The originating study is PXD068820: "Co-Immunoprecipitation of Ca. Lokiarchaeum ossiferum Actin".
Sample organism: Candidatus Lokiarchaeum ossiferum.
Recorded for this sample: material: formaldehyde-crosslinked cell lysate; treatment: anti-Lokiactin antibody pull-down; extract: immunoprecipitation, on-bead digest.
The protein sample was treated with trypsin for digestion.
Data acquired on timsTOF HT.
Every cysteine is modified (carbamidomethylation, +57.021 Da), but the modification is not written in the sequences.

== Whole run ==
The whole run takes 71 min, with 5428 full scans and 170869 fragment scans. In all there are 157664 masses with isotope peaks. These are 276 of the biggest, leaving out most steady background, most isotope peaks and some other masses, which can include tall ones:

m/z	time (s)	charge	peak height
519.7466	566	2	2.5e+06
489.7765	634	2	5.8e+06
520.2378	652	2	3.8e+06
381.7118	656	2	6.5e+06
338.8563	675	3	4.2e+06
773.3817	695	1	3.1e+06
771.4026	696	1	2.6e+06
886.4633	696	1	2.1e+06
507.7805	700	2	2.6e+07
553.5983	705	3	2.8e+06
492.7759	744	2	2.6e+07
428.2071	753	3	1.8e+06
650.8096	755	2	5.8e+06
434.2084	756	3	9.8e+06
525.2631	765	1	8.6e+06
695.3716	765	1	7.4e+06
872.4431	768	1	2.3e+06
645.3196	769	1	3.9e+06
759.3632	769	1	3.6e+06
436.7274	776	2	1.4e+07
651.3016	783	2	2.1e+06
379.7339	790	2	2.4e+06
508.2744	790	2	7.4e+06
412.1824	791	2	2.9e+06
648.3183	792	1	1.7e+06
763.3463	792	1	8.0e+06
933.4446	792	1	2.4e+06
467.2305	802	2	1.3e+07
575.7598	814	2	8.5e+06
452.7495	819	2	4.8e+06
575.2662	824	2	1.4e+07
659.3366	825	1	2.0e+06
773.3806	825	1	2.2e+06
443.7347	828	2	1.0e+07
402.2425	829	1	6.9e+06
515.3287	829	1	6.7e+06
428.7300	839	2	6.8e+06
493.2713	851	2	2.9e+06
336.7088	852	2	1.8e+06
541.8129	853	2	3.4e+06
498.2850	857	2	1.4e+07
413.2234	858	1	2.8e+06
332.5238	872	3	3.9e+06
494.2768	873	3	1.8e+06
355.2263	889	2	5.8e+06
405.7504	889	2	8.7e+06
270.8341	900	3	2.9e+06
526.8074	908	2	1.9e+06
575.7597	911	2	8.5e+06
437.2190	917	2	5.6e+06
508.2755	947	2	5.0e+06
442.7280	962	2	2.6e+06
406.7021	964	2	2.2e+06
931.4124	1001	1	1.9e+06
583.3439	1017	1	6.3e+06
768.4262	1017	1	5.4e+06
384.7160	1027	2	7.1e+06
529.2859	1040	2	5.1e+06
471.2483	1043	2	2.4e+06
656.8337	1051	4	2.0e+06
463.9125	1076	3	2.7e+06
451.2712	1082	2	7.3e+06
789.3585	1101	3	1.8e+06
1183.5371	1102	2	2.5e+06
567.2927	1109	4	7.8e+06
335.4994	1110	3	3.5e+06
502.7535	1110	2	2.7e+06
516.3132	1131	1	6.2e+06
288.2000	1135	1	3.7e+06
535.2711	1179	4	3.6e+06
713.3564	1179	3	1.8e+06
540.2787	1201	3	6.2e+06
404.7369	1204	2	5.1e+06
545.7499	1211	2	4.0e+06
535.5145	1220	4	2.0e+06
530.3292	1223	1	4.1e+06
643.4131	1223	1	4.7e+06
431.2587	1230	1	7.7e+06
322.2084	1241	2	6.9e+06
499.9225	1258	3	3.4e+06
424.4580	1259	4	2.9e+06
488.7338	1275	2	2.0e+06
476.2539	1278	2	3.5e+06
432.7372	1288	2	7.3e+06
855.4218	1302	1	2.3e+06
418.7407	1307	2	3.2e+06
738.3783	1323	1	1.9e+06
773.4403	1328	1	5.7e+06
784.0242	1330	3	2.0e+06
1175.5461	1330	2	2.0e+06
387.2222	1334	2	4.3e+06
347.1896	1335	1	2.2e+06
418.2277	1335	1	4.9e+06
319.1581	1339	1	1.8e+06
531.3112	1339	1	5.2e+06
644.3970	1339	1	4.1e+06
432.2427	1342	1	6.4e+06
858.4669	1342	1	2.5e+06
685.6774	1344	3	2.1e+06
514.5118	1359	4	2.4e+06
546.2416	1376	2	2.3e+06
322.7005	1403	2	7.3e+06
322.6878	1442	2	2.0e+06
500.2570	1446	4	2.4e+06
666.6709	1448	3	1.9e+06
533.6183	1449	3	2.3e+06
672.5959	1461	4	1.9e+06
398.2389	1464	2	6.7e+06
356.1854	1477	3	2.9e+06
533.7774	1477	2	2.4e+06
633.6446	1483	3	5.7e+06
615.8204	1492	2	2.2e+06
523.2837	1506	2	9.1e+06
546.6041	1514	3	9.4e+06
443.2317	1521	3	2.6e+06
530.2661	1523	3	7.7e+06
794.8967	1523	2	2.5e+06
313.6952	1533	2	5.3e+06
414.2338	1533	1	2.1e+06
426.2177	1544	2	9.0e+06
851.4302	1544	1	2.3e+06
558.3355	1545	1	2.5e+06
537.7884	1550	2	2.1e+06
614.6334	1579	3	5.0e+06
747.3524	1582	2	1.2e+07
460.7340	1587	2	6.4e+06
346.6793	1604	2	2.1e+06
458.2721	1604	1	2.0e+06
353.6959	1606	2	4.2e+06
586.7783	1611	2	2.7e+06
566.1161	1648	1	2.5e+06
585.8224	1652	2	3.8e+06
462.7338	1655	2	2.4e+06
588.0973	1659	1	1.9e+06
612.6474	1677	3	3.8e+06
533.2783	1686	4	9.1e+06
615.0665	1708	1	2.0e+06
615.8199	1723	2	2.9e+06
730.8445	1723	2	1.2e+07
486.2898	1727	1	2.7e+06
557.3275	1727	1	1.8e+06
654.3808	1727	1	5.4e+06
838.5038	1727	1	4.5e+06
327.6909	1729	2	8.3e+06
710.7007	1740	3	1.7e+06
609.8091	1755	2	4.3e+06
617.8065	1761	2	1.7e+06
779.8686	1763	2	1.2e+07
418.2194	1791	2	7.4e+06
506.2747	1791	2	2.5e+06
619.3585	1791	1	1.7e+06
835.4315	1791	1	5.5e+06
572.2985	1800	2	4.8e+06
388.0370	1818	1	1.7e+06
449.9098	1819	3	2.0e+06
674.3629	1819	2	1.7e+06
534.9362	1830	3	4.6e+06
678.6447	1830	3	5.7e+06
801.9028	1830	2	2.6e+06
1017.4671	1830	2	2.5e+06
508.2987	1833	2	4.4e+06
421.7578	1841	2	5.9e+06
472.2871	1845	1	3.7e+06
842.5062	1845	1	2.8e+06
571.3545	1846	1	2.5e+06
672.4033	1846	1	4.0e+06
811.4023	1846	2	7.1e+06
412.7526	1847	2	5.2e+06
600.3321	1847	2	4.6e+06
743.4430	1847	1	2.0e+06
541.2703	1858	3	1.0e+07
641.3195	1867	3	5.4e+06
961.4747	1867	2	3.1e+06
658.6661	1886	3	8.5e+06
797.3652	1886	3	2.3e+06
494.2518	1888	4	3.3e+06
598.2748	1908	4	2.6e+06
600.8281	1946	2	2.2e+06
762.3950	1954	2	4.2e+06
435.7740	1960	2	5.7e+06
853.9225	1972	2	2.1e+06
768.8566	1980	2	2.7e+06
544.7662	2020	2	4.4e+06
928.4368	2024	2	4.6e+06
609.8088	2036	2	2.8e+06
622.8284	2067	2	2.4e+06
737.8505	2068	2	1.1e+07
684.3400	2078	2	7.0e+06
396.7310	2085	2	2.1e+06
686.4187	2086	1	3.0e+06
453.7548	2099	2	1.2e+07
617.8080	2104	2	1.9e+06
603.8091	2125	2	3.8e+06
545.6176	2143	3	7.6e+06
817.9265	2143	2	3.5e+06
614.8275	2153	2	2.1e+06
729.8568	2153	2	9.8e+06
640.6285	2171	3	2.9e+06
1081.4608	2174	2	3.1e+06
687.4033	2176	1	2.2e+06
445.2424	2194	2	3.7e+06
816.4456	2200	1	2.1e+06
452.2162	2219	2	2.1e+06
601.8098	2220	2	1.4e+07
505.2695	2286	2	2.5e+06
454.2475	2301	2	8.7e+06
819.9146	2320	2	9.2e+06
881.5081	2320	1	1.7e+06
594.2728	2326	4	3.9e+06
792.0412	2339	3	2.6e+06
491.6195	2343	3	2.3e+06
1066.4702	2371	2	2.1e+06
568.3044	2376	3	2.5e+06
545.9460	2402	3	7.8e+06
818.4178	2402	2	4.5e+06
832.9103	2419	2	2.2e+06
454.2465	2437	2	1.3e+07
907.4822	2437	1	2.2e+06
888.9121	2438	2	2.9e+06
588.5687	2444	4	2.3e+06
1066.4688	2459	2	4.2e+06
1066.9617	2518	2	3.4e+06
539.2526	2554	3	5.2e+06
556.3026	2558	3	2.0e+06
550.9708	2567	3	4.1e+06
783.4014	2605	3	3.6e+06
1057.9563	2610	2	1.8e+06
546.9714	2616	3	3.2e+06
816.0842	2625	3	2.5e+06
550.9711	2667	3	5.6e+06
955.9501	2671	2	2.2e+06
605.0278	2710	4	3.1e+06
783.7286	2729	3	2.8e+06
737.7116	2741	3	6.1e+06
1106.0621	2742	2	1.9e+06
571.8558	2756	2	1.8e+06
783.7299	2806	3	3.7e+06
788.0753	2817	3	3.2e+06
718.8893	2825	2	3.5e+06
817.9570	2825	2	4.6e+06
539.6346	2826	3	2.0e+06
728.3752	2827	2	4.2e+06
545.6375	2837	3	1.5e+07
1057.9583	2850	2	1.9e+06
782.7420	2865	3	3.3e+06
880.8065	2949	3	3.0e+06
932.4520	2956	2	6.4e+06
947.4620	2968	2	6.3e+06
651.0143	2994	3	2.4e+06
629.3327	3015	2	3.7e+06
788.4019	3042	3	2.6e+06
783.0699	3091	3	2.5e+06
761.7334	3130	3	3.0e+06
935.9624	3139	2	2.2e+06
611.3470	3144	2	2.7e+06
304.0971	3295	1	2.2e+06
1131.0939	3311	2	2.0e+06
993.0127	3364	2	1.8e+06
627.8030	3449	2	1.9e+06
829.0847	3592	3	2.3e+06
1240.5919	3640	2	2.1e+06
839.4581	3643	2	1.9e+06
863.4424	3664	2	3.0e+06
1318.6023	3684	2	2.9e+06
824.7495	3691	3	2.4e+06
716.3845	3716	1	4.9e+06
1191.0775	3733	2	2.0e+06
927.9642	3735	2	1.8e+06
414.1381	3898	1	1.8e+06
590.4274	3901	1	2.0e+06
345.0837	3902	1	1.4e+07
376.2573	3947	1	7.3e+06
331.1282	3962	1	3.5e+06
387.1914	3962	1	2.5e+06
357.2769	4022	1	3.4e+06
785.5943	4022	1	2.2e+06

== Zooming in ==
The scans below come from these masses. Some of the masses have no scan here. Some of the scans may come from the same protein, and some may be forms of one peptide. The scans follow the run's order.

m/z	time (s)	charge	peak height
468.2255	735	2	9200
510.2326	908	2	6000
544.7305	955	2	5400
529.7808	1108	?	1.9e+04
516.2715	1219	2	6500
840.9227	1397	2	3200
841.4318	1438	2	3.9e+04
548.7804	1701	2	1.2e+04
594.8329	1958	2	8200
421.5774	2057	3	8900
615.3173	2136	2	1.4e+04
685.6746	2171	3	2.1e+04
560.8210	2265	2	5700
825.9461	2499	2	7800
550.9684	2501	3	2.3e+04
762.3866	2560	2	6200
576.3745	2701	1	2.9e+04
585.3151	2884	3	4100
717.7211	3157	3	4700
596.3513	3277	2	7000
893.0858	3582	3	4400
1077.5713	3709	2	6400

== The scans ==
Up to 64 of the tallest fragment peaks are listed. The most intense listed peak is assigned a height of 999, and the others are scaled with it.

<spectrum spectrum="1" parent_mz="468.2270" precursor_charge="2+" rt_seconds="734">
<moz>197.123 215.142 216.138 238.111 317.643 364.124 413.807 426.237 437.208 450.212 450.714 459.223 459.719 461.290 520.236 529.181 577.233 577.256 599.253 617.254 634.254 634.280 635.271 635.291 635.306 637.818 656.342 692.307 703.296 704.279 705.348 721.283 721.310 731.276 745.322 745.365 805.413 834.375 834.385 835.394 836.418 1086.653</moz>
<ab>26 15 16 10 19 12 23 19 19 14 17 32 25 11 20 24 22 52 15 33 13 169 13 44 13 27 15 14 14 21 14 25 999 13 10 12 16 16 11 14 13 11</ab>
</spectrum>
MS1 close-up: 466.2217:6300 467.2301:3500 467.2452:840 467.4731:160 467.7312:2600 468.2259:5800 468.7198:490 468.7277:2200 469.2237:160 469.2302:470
Annotation: 215.142 b2, 317.643 y6²⁺, 459.223 precursor-H2O²⁺, 459.719 precursor-NH3²⁺, 520.236 y4, 577.256 y5, 617.254 y6-NH3, 634.280 y6, 703.296 y7-H2O, 704.279 y7-NH3, 721.310 y7, 834.385 y8
Potential peptides: {"TLSGGESER": "very high, 99%"}
Protein: UvrABC system protein A (NEF87_001183, A0ABY6HNL4)

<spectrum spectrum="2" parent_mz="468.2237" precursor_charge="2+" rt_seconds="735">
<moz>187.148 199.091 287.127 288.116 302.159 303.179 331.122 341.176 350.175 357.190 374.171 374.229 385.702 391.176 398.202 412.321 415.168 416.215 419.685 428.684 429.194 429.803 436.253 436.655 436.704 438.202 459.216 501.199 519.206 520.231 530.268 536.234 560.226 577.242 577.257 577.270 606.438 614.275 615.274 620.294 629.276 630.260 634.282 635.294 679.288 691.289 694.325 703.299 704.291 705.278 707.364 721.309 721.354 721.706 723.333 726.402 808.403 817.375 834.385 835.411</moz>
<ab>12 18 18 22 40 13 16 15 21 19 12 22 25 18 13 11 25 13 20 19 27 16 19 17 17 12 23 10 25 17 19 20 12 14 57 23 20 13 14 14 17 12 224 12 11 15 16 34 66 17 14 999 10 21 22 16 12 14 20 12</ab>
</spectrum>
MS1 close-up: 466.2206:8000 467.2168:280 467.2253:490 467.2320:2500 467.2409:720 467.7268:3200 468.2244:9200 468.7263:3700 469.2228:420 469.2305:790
The same precursor as scan 1 and at about the same time. Recurring here: scan 1's y4, y5, y6, y7 and y8.
Annotation: 187.148 a2, 331.122 int. SGGE, 341.176 b4-H2O, 374.171 y3-NH3, 398.202 b5-H2O, 416.215 b5, 459.216 precursor-H2O²⁺, 520.231 y4, 560.226 y5-NH3, 577.257 y5, 614.275 b7-H2O, 634.282 y6, 703.299 y7-H2O, 704.291 y7-NH3, 721.309 y7, 817.375 y8-NH3, 834.385 y8
Potential peptides: {"TLSGGESER": "very high, 99%"}
Protein: UvrABC system protein A (NEF87_001183, A0ABY6HNL4)

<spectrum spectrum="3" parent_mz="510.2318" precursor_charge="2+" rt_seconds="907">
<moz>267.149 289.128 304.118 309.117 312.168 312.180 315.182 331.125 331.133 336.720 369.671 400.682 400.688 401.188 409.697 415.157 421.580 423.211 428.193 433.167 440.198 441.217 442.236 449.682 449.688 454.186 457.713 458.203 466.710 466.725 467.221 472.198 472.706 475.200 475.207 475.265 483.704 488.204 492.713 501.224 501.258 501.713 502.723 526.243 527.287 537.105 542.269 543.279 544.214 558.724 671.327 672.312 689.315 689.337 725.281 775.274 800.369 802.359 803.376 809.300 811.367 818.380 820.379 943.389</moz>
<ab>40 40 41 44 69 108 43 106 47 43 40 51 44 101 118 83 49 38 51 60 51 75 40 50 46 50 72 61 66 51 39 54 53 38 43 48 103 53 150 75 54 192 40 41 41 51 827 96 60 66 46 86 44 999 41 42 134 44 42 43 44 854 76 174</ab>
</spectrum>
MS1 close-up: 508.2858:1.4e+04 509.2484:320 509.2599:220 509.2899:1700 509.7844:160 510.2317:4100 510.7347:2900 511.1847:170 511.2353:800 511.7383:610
Annotation: 312.180 y2, 331.125 b3, 400.688 y6-H2O²⁺, 409.697 y6²⁺, 423.211 y3-H2O, 441.217 y3, 457.713 y7-H2O²⁺, 458.203 y7-NH3²⁺, 466.710 y7²⁺, 501.224 precursor-H2O²⁺, 501.713 precursor-NH3²⁺, 542.269 y4, 671.327 y5-H2O, 672.312 y5-NH3, 689.337 y5, 800.369 y6-H2O, 818.380 y6
Potential peptides: {"SNEFTEHR": "very high, 99%"}
Protein: UvrABC system protein A (NEF87_001183, A0ABY6HNL4)

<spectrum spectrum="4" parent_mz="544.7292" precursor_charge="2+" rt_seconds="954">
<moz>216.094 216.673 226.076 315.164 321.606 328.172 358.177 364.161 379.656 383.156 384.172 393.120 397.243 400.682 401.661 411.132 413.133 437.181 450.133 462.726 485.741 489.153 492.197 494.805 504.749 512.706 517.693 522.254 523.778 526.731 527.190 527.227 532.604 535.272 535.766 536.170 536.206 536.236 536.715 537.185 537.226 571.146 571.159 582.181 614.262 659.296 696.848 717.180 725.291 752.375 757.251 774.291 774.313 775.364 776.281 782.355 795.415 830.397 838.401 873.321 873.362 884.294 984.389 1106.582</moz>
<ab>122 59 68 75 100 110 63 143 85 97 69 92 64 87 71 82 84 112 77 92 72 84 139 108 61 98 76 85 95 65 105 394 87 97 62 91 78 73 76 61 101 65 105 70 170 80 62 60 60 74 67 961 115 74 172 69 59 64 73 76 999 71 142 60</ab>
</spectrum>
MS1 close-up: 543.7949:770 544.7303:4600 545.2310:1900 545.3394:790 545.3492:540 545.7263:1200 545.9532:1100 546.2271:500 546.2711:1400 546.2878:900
Annotation: 216.094 b2, 315.164 b3, 364.161 y3, 393.120 int. CSY-H2O, 411.132 int. CSY, 437.181 y7²⁺, 527.227 y4, 536.206 precursor-NH3²⁺, 571.159 int. CSYC, 614.262 y5, 725.291 b6, 757.251 y6-NH3, 774.291 y6, 873.362 y7, 984.389 y8-NH3
Potential peptides: {"SQVCSYCGK": "very high, 99%"}
Protein: Zinc-ribbon domain-containing protein (NEF87_001693, A0ABY6HQ00)

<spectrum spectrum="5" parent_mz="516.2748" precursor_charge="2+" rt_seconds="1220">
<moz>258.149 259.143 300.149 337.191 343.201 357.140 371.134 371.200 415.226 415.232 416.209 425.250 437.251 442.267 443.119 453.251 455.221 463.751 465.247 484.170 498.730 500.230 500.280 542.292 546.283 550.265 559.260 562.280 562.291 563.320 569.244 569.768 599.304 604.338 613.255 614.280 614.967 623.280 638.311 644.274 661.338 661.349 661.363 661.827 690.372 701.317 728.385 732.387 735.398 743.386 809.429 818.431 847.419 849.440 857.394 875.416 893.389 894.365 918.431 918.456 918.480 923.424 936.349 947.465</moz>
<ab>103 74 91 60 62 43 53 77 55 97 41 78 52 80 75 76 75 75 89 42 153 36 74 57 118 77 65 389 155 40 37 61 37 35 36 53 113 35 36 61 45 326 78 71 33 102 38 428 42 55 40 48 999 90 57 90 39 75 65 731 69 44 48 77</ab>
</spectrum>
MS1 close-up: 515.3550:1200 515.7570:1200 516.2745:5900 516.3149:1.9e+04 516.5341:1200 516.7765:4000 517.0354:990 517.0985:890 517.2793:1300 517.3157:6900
Annotation: 415.232 y4-H2O, 416.209 y4-NH3, 562.280 y5, 599.304 b6, 661.349 y6, 732.387 y7, 847.419 y8, 918.456 y9
Potential peptides: {"LADAVEQASK": "very high, 99%"}
Protein: UvrABC system protein A (NEF87_001183, A0ABY6HNL4)

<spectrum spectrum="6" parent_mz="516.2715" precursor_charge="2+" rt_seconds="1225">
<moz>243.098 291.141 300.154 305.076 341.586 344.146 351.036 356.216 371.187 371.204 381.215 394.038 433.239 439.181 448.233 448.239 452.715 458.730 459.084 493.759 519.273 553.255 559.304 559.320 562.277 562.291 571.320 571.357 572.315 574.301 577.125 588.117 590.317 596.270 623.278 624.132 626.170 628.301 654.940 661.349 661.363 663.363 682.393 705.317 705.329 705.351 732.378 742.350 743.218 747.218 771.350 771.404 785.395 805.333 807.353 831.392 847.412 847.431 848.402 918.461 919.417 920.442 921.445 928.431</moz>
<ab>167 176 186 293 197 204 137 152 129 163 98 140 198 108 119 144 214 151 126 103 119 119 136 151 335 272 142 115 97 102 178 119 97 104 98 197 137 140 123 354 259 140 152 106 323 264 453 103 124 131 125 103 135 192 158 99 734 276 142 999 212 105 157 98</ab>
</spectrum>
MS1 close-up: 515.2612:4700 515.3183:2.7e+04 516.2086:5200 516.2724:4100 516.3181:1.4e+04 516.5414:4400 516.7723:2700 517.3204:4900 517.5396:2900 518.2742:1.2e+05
The same precursor as scan 5 and at about the same time. Recurring here: that scan's y5, y6, y7, y8 and y9.
Annotation: 300.154 b3, 371.187 b4, 433.239 y4, 562.277 y5, 661.349 y6, 732.378 y7, 847.412 y8, 918.461 y9
Potential peptides: {"LADAVEQASK": "very high, 99%"}
Protein: UvrABC system protein A (NEF87_001183, A0ABY6HNL4)

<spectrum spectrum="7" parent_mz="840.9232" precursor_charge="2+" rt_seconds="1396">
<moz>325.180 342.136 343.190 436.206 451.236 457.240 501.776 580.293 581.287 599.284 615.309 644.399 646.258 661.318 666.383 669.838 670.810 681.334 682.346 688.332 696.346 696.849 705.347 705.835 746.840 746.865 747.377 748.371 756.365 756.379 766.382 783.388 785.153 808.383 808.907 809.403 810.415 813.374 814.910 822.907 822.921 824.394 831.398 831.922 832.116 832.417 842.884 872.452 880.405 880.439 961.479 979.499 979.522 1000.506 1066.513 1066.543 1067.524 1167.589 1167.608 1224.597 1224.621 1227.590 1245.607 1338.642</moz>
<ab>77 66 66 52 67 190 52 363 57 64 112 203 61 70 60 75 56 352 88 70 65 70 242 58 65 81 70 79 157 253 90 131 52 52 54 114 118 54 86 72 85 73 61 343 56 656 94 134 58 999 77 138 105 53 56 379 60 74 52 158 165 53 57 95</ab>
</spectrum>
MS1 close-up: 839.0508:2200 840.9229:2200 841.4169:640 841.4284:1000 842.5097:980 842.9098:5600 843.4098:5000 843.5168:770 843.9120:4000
Annotation: 457.240 b5, 580.293 y6, 615.309 b7, 661.318 y14-NH3²⁺, 669.838 y14²⁺, 681.334 y7, 696.346 y15-H2O²⁺, 696.849 y15-H2O²⁺ 13C, 705.347 y15²⁺, 746.865 y16-H2O²⁺, 783.388 b9-H2O, 809.403 y8, 831.922 precursor-H2O²⁺, 832.417 precursor-NH3²⁺, 872.452 b10, 880.439 y9, 961.479 y10-H2O, 979.499 y10, 1000.506 b11, 1066.543 y11, 1167.589 y12, 1224.597 y13, 1227.590 b14-H2O, 1245.607 b14, 1338.642 y14
Potential peptides: {"GITANGTSVAQTGSTTSK": "very high, 99%"}
Protein: Zinc-ribbon domain-containing protein (NEF87_001693, A0ABY6HQ00)

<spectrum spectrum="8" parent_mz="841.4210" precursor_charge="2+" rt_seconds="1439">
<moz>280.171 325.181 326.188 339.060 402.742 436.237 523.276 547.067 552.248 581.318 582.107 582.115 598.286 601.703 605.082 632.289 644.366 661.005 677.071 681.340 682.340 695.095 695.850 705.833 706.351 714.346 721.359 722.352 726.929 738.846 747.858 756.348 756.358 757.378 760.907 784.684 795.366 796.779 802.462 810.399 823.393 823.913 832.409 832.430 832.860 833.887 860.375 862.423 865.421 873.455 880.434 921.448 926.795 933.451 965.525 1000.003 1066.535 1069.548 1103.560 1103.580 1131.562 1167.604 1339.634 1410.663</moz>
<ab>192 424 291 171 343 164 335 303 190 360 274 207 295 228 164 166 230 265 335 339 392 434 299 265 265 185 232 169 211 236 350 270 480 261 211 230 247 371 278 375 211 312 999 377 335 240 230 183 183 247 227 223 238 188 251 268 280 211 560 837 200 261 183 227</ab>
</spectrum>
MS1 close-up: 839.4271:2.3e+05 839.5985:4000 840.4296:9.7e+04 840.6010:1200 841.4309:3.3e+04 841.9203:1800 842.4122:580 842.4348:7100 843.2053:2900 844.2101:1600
Against scan 7, this peptide measures about 1.00 Da heavier. Shared peaks include scan 7's y7, y9, y11 and y12. Shifted by that mass, divided by the ion's charge: scan 7's y14 to 1339.634, y15²⁺ to 705.833.
Annotation: 325.181 b4-H2O, 436.237 y4, 523.276 y5, 598.286 b7-H2O, 681.340 y7, 705.833 y15²⁺, 747.858 y16-NH3²⁺, 756.358 y16²⁺, 832.409 precursor-H2O²⁺, 862.423 y9-H2O, 880.434 y9, 1066.535 y11, 1167.604 y12, 1339.634 y14, 1410.663 y15
Potential peptides: {"GITAN[Deamidated]GTSVAQTGSTTSK": "very high, 98%"}
Protein: Zinc-ribbon domain-containing protein (NEF87_001693, A0ABY6HQ00)

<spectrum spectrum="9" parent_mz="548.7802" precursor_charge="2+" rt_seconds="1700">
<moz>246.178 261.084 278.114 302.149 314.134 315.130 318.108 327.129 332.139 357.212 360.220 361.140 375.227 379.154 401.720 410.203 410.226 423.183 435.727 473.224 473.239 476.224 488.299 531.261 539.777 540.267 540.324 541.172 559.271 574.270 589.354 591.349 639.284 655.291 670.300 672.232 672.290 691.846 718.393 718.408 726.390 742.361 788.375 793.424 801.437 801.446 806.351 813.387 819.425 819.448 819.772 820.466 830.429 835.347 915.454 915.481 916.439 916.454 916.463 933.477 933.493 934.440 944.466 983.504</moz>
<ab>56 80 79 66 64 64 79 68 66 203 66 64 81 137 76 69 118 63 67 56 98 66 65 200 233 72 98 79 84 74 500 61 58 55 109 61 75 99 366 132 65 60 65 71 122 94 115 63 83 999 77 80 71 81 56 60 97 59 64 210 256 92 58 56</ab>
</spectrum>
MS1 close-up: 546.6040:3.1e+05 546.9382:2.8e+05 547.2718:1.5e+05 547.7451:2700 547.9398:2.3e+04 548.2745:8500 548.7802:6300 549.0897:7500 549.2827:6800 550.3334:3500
Annotation: 246.178 y2, 261.084 b2-NH3, 278.114 b2, 357.212 y3-H2O, 375.227 y3, 379.154 b3, 401.720 y7-NH3²⁺, 410.226 y7²⁺, 473.224 int. ETLE, 488.299 y4, 539.777 precursor-H2O²⁺, 540.267 precursor-NH3²⁺, 589.354 y5, 718.393 y6, 801.437 y7-H2O, 819.448 y7, 915.481 y8-H2O, 916.463 y8-NH3, 933.493 y8
Potential peptides: {"YNTETLEVK": "very high, 99%"}
Protein: UvrABC system protein A (NEF87_001183, A0ABY6HNL4)

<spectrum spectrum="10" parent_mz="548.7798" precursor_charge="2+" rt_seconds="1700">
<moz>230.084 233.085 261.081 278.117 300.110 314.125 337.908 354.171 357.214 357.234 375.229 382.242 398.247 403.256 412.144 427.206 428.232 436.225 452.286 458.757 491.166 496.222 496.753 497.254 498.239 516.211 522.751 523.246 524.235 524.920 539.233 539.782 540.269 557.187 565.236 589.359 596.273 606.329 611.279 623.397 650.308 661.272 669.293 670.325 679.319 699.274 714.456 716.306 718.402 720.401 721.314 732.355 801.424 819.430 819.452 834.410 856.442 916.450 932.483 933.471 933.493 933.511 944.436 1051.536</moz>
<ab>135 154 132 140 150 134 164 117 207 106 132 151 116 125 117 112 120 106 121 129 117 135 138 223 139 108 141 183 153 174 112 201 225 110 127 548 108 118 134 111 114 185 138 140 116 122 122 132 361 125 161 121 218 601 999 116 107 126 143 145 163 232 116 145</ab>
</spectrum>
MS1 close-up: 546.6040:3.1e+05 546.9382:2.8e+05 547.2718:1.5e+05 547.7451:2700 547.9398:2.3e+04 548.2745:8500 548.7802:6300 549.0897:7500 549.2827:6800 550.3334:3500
Same precursor as scan 9 and at about the same time. The peaks in common include that scan's b2, y3, y5, y6, y7 and y8.
Annotation: 278.117 b2, 357.214 y3-H2O, 375.229 y3, 539.782 precursor-H2O²⁺, 540.269 precursor-NH3²⁺, 589.359 y5, 718.402 y6, 819.452 y7, 933.493 y8
Potential peptides: {"YNTETLEVK": "very high, 99%"}
Protein: UvrABC system protein A (NEF87_001183, A0ABY6HNL4)

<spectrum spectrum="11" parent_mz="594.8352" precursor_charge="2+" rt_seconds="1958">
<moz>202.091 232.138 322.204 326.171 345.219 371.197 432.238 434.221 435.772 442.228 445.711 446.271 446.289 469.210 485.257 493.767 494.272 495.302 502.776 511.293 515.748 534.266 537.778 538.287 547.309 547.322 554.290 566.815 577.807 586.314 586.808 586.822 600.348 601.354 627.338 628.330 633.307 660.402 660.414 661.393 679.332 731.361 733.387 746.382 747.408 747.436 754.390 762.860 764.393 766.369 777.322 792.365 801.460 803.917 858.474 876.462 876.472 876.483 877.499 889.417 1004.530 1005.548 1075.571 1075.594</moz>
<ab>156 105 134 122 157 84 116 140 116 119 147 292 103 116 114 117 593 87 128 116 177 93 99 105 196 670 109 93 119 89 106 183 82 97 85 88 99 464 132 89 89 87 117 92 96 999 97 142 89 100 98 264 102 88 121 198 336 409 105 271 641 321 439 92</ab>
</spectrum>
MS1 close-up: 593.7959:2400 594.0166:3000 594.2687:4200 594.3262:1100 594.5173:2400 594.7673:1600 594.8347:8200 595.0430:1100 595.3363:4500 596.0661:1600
Annotation: 232.138 y2, 345.219 y3, 442.228 b4, 446.271 y4, 493.767 y9-H2O²⁺, 502.776 y9²⁺, 538.287 y10²⁺, 547.322 y5, 586.314 precursor-NH3²⁺, 660.402 y6, 747.436 y7, 858.474 y8-H2O, 876.483 y8, 1004.530 y9, 1075.571 y10
Potential peptides: {"IAQESLTTIGR": "very high, 99%"}
Protein: Uncharacterized protein (NEF87_000065, A0ABY6HJS5)

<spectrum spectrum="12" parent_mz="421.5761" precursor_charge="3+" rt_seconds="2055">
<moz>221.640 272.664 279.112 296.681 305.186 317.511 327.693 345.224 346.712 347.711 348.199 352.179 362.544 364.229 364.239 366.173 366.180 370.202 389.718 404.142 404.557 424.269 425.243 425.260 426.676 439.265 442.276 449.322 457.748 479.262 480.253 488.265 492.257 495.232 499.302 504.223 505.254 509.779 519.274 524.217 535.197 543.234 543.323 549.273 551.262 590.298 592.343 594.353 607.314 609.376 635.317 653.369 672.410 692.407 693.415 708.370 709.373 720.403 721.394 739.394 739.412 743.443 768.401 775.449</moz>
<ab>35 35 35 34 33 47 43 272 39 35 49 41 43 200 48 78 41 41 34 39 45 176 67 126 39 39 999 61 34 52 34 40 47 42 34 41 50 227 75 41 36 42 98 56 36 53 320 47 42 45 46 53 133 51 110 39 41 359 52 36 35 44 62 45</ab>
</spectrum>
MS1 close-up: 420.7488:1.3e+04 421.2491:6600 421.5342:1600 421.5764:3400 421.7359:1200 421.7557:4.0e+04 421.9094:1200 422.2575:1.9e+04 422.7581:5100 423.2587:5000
Annotation: 221.640 y4²⁺, 345.224 y3, 424.269 y4-H2O, 442.276 y4, 479.262 int. IHID, 509.779 y9-H2O²⁺, 543.323 y5, 592.343 b5, 653.369 y6-H2O, 692.407 a6, 720.403 b6, 768.401 y7-H2O
Potential peptides: {"IIHIDQTPIGR": "very high, 99%"}
Protein: UvrABC system protein A (NEF87_001183, A0ABY6HNL4)

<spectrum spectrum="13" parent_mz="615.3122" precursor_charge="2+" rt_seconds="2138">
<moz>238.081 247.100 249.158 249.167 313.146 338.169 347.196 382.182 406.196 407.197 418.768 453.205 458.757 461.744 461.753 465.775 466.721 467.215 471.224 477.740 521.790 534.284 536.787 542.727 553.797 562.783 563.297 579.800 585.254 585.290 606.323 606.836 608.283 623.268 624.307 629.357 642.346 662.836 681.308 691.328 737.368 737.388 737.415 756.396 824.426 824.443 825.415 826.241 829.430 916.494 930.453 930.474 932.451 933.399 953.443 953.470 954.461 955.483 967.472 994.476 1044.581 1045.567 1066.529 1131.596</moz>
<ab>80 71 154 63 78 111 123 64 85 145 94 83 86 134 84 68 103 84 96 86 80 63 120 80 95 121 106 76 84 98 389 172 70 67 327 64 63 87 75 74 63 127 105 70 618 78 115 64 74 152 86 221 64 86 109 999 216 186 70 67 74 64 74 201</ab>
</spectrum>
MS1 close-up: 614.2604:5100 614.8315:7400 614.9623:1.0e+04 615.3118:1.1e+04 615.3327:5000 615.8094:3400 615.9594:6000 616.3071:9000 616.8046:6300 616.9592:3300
Annotation: 249.158 a2, 406.196 b3, 606.323 b5, 624.307 y5, 737.388 y6, 824.426 y7, 953.470 y8
Potential peptides: {"YLESLNTYAR": "high, 90%"}
Protein: UvrABC system protein A (NEF87_001183, A0ABY6HNL4)

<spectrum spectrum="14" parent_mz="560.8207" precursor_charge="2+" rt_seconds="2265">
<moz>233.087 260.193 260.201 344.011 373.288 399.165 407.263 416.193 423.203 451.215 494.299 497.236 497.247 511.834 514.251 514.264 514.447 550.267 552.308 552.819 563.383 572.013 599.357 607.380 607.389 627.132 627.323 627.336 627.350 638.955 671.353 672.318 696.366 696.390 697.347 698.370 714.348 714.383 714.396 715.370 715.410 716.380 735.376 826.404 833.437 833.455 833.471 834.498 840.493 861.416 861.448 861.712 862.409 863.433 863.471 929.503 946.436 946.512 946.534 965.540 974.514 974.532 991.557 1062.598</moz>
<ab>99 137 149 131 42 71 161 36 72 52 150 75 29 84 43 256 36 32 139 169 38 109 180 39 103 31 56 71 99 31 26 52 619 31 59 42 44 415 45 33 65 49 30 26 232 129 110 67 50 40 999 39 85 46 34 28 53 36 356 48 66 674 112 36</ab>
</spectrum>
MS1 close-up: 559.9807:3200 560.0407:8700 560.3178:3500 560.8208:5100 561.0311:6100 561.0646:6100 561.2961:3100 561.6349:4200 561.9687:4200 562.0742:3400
Annotation: 260.193 y2, 407.263 y3, 494.299 y4, 497.236 b4-NH3, 514.264 b4, 552.308 precursor-NH3²⁺, 607.380 y5, 627.350 b5, 696.366 b6-H2O, 697.347 b6-NH3, 714.383 b6, 833.455 a7, 861.448 b7, 946.534 y8-H2O, 974.532 b8
Potential peptides: {"REEVISFIK": "high, 95%"}
Protein: GTP-binding protein (NEF87_004658, A0ABY6HXW9)

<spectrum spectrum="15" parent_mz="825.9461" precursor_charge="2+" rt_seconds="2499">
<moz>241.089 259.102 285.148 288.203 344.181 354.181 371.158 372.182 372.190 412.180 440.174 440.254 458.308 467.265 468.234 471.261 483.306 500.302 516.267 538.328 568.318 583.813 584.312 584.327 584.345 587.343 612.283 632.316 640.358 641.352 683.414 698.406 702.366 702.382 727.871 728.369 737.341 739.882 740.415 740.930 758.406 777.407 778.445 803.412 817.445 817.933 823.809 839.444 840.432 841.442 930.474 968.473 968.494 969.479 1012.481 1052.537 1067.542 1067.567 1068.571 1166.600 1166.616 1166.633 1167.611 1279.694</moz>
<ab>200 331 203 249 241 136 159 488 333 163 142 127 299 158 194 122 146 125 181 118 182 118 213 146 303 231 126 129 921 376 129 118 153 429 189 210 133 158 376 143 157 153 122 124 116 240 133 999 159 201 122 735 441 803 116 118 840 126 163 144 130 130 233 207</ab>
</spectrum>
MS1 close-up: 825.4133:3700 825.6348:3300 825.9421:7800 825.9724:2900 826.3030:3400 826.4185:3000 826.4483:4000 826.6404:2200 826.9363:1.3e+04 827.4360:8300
Annotation: 241.089 b3-H2O, 259.102 b3, 288.203 y2, 354.181 b4-H2O, 372.190 b4, 458.308 y4, 467.265 b5-H2O, 583.813 y10²⁺, 584.345 b6, 587.343 y5, 640.358 y11²⁺, 683.414 b7, 702.382 y6, 740.415 y13²⁺, 817.445 precursor-NH3²⁺, 839.444 y7, 968.473 y8, 969.479 y8 13C, 1067.542 y9, 1166.616 y10, 1279.694 y11
Potential peptides: {"GNSILVVEHDEGIIR": "very high, 99%"}
Protein: UvrABC system protein A (NEF87_001183, A0ABY6HNL4)

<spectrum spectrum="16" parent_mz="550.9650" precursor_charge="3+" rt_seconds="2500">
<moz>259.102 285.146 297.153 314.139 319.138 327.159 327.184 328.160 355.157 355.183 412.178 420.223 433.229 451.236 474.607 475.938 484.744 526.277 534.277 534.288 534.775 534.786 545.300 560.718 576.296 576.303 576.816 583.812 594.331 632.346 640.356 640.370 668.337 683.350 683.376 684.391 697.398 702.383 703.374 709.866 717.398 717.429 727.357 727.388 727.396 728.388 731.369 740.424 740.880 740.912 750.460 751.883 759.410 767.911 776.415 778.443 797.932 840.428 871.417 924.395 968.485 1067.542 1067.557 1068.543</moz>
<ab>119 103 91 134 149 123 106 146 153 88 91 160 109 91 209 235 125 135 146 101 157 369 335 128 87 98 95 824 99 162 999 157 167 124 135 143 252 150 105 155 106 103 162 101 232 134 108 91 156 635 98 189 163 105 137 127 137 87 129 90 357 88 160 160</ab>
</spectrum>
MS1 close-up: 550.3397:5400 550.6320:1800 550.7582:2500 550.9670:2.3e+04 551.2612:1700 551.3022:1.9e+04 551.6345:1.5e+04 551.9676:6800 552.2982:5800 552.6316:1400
Same neutral mass as scan 15, at another charge and at about the same time. The peaks in common include that scan's b3, y6, y8, y9, y10²⁺, y11²⁺ and y13²⁺.
Annotation: 259.102 b3, 355.157 b4-NH3, 420.223 y7²⁺, 484.744 y8²⁺, 534.277 y9²⁺, 534.775 y9²⁺ 13C, 545.300 precursor-NH3³⁺, 583.812 y10²⁺, 640.356 y11²⁺, 702.383 y6, 740.424 y13²⁺, 968.485 y8, 1067.542 y9
Potential peptides: {"GNSILVVEHDEGIIR": "very high, 99%"}
Protein: UvrABC system protein A (NEF87_001183, A0ABY6HNL4)

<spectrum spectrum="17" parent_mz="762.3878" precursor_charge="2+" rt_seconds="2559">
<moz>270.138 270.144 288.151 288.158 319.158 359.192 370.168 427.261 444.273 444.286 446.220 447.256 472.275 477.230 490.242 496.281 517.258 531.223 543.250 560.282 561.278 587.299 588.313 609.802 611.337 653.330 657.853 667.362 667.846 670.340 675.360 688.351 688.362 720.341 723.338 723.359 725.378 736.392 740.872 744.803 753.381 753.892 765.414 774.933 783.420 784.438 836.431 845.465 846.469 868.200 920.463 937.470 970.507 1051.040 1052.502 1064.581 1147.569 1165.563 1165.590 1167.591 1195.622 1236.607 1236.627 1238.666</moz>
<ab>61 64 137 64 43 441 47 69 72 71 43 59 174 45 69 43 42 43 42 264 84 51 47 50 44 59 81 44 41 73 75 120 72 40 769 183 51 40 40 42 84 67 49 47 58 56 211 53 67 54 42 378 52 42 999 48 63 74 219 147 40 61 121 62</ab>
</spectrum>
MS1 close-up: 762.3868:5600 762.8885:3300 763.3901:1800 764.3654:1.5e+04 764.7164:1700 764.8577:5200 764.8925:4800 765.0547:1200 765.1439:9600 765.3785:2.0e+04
Annotation: 270.144 b3-H2O, 288.158 b3, 359.192 b4, 472.275 b5, 543.250 y5-NH3, 560.282 y5, 587.299 b6, 609.802 y11-H2O²⁺, 670.340 b7-H2O, 675.360 y12²⁺, 688.351 b7, 723.338 y6, 753.381 precursor-H2O²⁺, 783.420 b8-H2O, 836.431 y7, 920.463 y8-NH3, 937.470 y8, 1052.502 y9, 1147.569 y10-H2O, 1165.590 y10, 1236.627 y11
Potential peptides: {"SSLAIDTIYAEGQR": "very high, 99%"}
Protein: UvrABC system protein A (NEF87_001183, A0ABY6HNL4)

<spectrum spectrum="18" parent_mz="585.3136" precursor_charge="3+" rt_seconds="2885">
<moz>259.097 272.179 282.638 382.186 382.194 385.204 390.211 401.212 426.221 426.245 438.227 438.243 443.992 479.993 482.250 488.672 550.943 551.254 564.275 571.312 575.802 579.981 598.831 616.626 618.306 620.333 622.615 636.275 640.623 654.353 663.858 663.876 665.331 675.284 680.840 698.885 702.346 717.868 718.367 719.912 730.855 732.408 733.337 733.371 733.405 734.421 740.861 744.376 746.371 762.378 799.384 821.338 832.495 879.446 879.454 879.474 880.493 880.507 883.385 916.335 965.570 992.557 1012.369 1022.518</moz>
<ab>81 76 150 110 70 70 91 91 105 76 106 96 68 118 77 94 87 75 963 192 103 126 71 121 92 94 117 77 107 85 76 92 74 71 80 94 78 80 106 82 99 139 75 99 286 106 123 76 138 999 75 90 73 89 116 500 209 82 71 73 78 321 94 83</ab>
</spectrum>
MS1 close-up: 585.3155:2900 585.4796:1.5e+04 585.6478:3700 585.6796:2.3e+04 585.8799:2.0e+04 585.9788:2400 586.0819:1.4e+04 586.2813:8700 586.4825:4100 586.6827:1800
Annotation: 282.638 y4²⁺, 438.227 y7²⁺, 564.275 y4, 665.331 y5, 732.408 b6, 744.376 y6-H2O, 762.378 y6, 879.474 b7, 992.557 b8, 1022.518 y8
Potential peptides: {"YLRGELFIPTPEYR": "high, 90%"}
Protein: UvrABC system protein A (NEF87_001183, A0ABY6HNL4)

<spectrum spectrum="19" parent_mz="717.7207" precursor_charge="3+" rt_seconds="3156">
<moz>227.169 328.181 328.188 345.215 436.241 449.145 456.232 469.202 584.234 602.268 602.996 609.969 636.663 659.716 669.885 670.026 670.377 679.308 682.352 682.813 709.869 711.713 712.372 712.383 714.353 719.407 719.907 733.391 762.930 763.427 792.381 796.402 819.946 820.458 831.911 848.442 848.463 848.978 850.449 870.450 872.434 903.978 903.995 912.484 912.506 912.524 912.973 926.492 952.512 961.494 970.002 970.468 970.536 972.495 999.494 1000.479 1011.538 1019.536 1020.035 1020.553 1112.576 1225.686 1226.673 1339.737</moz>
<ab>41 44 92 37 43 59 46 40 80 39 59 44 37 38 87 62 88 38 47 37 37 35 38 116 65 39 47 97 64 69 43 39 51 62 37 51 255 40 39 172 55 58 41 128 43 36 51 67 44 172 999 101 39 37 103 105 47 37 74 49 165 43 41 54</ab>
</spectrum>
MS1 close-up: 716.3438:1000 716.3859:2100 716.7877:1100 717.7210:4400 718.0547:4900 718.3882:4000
Annotation: 328.188 b3, 669.885 y11²⁺, 711.713 precursor-H2O³⁺, 714.353 b7, 719.407 y12²⁺, 719.907 y12²⁺ 13C, 733.391 y6, 762.930 y13²⁺, 763.427 y13²⁺ 13C, 819.946 y14²⁺, 848.463 y15²⁺, 870.450 y7, 903.978 y16-NH3²⁺, 912.484 y16²⁺, 926.492 b9, 961.494 y17-NH3²⁺, 970.002 y17²⁺, 999.494 y8, 1019.536 y18²⁺, 1020.035 y18²⁺ 13C, 1112.576 y9
Potential peptides: {"LVDQGNSVIIIEHNMDIIK": "very high, 99%"}
Protein: UvrABC system protein A (NEF87_001183, A0ABY6HNL4)

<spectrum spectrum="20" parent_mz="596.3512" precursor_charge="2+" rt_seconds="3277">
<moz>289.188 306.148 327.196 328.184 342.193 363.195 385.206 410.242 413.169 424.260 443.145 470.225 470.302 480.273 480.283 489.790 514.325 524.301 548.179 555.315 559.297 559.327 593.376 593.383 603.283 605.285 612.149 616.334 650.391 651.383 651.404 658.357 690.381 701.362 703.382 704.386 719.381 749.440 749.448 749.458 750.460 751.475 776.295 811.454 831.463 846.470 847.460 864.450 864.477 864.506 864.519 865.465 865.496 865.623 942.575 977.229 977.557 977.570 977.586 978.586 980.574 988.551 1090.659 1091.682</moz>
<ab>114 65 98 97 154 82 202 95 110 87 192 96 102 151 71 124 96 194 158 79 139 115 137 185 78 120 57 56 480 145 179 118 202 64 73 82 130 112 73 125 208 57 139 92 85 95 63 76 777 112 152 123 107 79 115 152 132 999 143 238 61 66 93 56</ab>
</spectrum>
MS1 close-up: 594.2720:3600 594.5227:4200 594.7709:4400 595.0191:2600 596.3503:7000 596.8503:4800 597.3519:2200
Annotation: 480.283 y4, 593.376 y5, 650.391 y6, 749.458 y7, 846.470 y8-H2O, 847.460 y8-NH3, 864.477 y8, 977.570 y9, 1090.659 y10
Potential peptides: {"TLIDVGLGYIK": "very high, 99%"}
Protein: UvrABC system protein A (NEF87_001183, A0ABY6HNL4)

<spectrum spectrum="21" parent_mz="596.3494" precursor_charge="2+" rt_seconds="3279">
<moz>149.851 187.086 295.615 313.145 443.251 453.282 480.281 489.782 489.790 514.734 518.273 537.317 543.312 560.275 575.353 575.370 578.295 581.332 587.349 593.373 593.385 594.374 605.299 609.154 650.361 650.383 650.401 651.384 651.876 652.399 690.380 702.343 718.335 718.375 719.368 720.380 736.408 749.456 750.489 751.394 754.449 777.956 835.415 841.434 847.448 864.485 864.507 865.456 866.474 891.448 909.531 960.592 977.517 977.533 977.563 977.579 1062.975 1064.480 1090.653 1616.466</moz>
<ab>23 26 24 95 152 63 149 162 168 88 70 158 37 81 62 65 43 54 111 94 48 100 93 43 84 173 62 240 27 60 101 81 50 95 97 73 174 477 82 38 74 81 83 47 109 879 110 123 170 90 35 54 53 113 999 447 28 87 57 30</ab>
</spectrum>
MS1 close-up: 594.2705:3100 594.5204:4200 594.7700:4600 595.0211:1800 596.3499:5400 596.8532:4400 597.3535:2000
The same precursor as scan 20 and at about the same time. Recurring here: that scan's y4, y5, y6, y7, y8, y9 and y10.
Annotation: 443.251 b4, 480.281 y4, 537.317 y10-NH3²⁺, 581.332 b6-H2O, 587.349 precursor-H2O²⁺, 593.373 y5, 650.383 y6, 749.456 y7, 847.448 y8-NH3, 864.485 y8, 977.563 y9, 1090.653 y10
Potential peptides: {"TLIDVGLGYIK": "very high, 99%"}
Protein: UvrABC system protein A (NEF87_001183, A0ABY6HNL4)

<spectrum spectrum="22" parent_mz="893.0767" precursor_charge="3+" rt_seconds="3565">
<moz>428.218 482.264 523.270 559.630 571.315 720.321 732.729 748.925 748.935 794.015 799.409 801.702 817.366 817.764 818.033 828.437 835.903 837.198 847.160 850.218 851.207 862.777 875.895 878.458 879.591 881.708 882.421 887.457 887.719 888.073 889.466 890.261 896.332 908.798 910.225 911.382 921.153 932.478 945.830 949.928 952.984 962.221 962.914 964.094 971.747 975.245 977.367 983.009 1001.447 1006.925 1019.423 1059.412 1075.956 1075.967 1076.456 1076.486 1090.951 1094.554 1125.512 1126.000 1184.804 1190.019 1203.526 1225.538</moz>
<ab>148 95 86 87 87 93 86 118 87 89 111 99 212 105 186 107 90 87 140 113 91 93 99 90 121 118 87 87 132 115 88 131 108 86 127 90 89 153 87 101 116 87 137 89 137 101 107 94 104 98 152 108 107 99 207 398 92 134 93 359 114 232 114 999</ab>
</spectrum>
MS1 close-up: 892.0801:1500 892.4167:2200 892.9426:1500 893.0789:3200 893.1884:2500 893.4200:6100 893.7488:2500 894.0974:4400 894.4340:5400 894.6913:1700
Annotation: 428.218 b4, 523.270 y4, 720.321 b13²⁺, 817.366 y20³⁺, 1019.423 y16²⁺, 1075.967 y17²⁺, 1125.512 y18²⁺, 1126.000 b19-H2O²⁺, 1190.019 y19²⁺, 1203.526 b20²⁺, 1225.538 y20²⁺
Potential peptides: {"NIAEVLDMSHEEAYEFFENHPR": "high, 90%"}
Protein: UvrABC system protein A (NEF87_001183, A0ABY6HNL4)

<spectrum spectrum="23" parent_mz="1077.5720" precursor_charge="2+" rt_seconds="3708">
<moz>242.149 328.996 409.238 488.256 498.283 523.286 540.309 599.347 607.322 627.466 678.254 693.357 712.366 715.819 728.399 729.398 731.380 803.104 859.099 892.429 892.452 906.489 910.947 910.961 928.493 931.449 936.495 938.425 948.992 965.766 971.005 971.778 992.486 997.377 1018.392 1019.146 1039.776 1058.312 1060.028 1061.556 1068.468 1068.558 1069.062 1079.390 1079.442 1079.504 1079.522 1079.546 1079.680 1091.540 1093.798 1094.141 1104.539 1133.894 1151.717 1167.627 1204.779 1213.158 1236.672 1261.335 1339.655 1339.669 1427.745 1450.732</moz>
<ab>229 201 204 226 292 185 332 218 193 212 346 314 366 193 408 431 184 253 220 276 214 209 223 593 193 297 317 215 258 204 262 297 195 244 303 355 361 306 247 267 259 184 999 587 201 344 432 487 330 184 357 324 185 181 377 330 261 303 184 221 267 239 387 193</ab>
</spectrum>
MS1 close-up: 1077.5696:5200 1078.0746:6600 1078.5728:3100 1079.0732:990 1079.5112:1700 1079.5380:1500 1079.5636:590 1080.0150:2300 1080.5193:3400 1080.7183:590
Annotation: 242.149 b2, 409.238 b4-NH3, 523.286 b5-NH3, 540.309 b5, 728.399 b7, 906.489 y8, 1068.558 precursor-H2O²⁺, 1069.062 precursor-NH3²⁺
Potential peptides: {"QILANSTPYFLTLSDTLEK": "low, 60%"}
Protein: GTP-binding protein (NEF87_004658, A0ABY6HXW9), if the peptide is right

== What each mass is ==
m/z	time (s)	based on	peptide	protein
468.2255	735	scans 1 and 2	TLSGGESER	UvrABC system protein A (A0ABY6HNL4)
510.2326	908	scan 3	SNEFTEHR	UvrABC system protein A (A0ABY6HNL4)
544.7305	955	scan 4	SQVCSYCGK	Zinc-ribbon domain-containing protein (A0ABY6HQ00)
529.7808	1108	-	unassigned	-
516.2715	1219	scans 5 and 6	LADAVEQASK	UvrABC system protein A (A0ABY6HNL4)
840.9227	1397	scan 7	GITANGTSVAQTGSTTSK	Zinc-ribbon domain-containing protein (A0ABY6HQ00)
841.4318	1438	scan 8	GITAN[Deamidated]GTSVAQTGSTTSK	Zinc-ribbon domain-containing protein (A0ABY6HQ00)
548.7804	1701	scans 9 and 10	YNTETLEVK	UvrABC system protein A (A0ABY6HNL4)
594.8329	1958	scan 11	IAQESLTTIGR	Uncharacterized protein (A0ABY6HJS5)
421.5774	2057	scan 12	IIHIDQTPIGR	UvrABC system protein A (A0ABY6HNL4)
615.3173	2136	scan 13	YLESLNTYAR	UvrABC system protein A (A0ABY6HNL4)
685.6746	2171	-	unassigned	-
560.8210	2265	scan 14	REEVISFIK	GTP-binding protein (A0ABY6HXW9)
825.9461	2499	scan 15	GNSILVVEHDEGIIR	UvrABC system protein A (A0ABY6HNL4)
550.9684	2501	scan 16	GNSILVVEHDEGIIR	UvrABC system protein A (A0ABY6HNL4)
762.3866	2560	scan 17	SSLAIDTIYAEGQR	UvrABC system protein A (A0ABY6HNL4)
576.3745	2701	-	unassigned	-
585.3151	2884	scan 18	YLRGELFIPTPEYR	UvrABC system protein A (A0ABY6HNL4)
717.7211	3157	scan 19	LVDQGNSVIIIEHNMDIIK	UvrABC system protein A (A0ABY6HNL4)
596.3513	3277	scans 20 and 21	TLIDVGLGYIK	UvrABC system protein A (A0ABY6HNL4)
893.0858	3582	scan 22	NIAEVLDMSHEEAYEFFENHPR	UvrABC system protein A (A0ABY6HNL4)
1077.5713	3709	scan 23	QILANSTPYFLTLSDTLEK (uncertain)	GTP-binding protein (A0ABY6HXW9), if the peptide is right

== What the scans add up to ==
- Scans 1, 2, 3, 5, 6, 9, 10, 12, 13, 15, 16, 17, 18, 19, 20, 21 and 22: 12 peptides of UvrABC system protein A (NEF87_001183, A0ABY6HNL4). These scans cover residues 40-53, 55-64, 222-231, 288-295, 500-508, 552-566, 605-618, 698-708, 784-792, 797-818, 825-835 and 891-909 of its 1059 residues.
- Scans 4, 7 and 8: 2 peptides of Zinc-ribbon domain-containing protein (NEF87_001693, A0ABY6HQ00). These scans cover residues 401-418 and 498-506 of its 524 residues.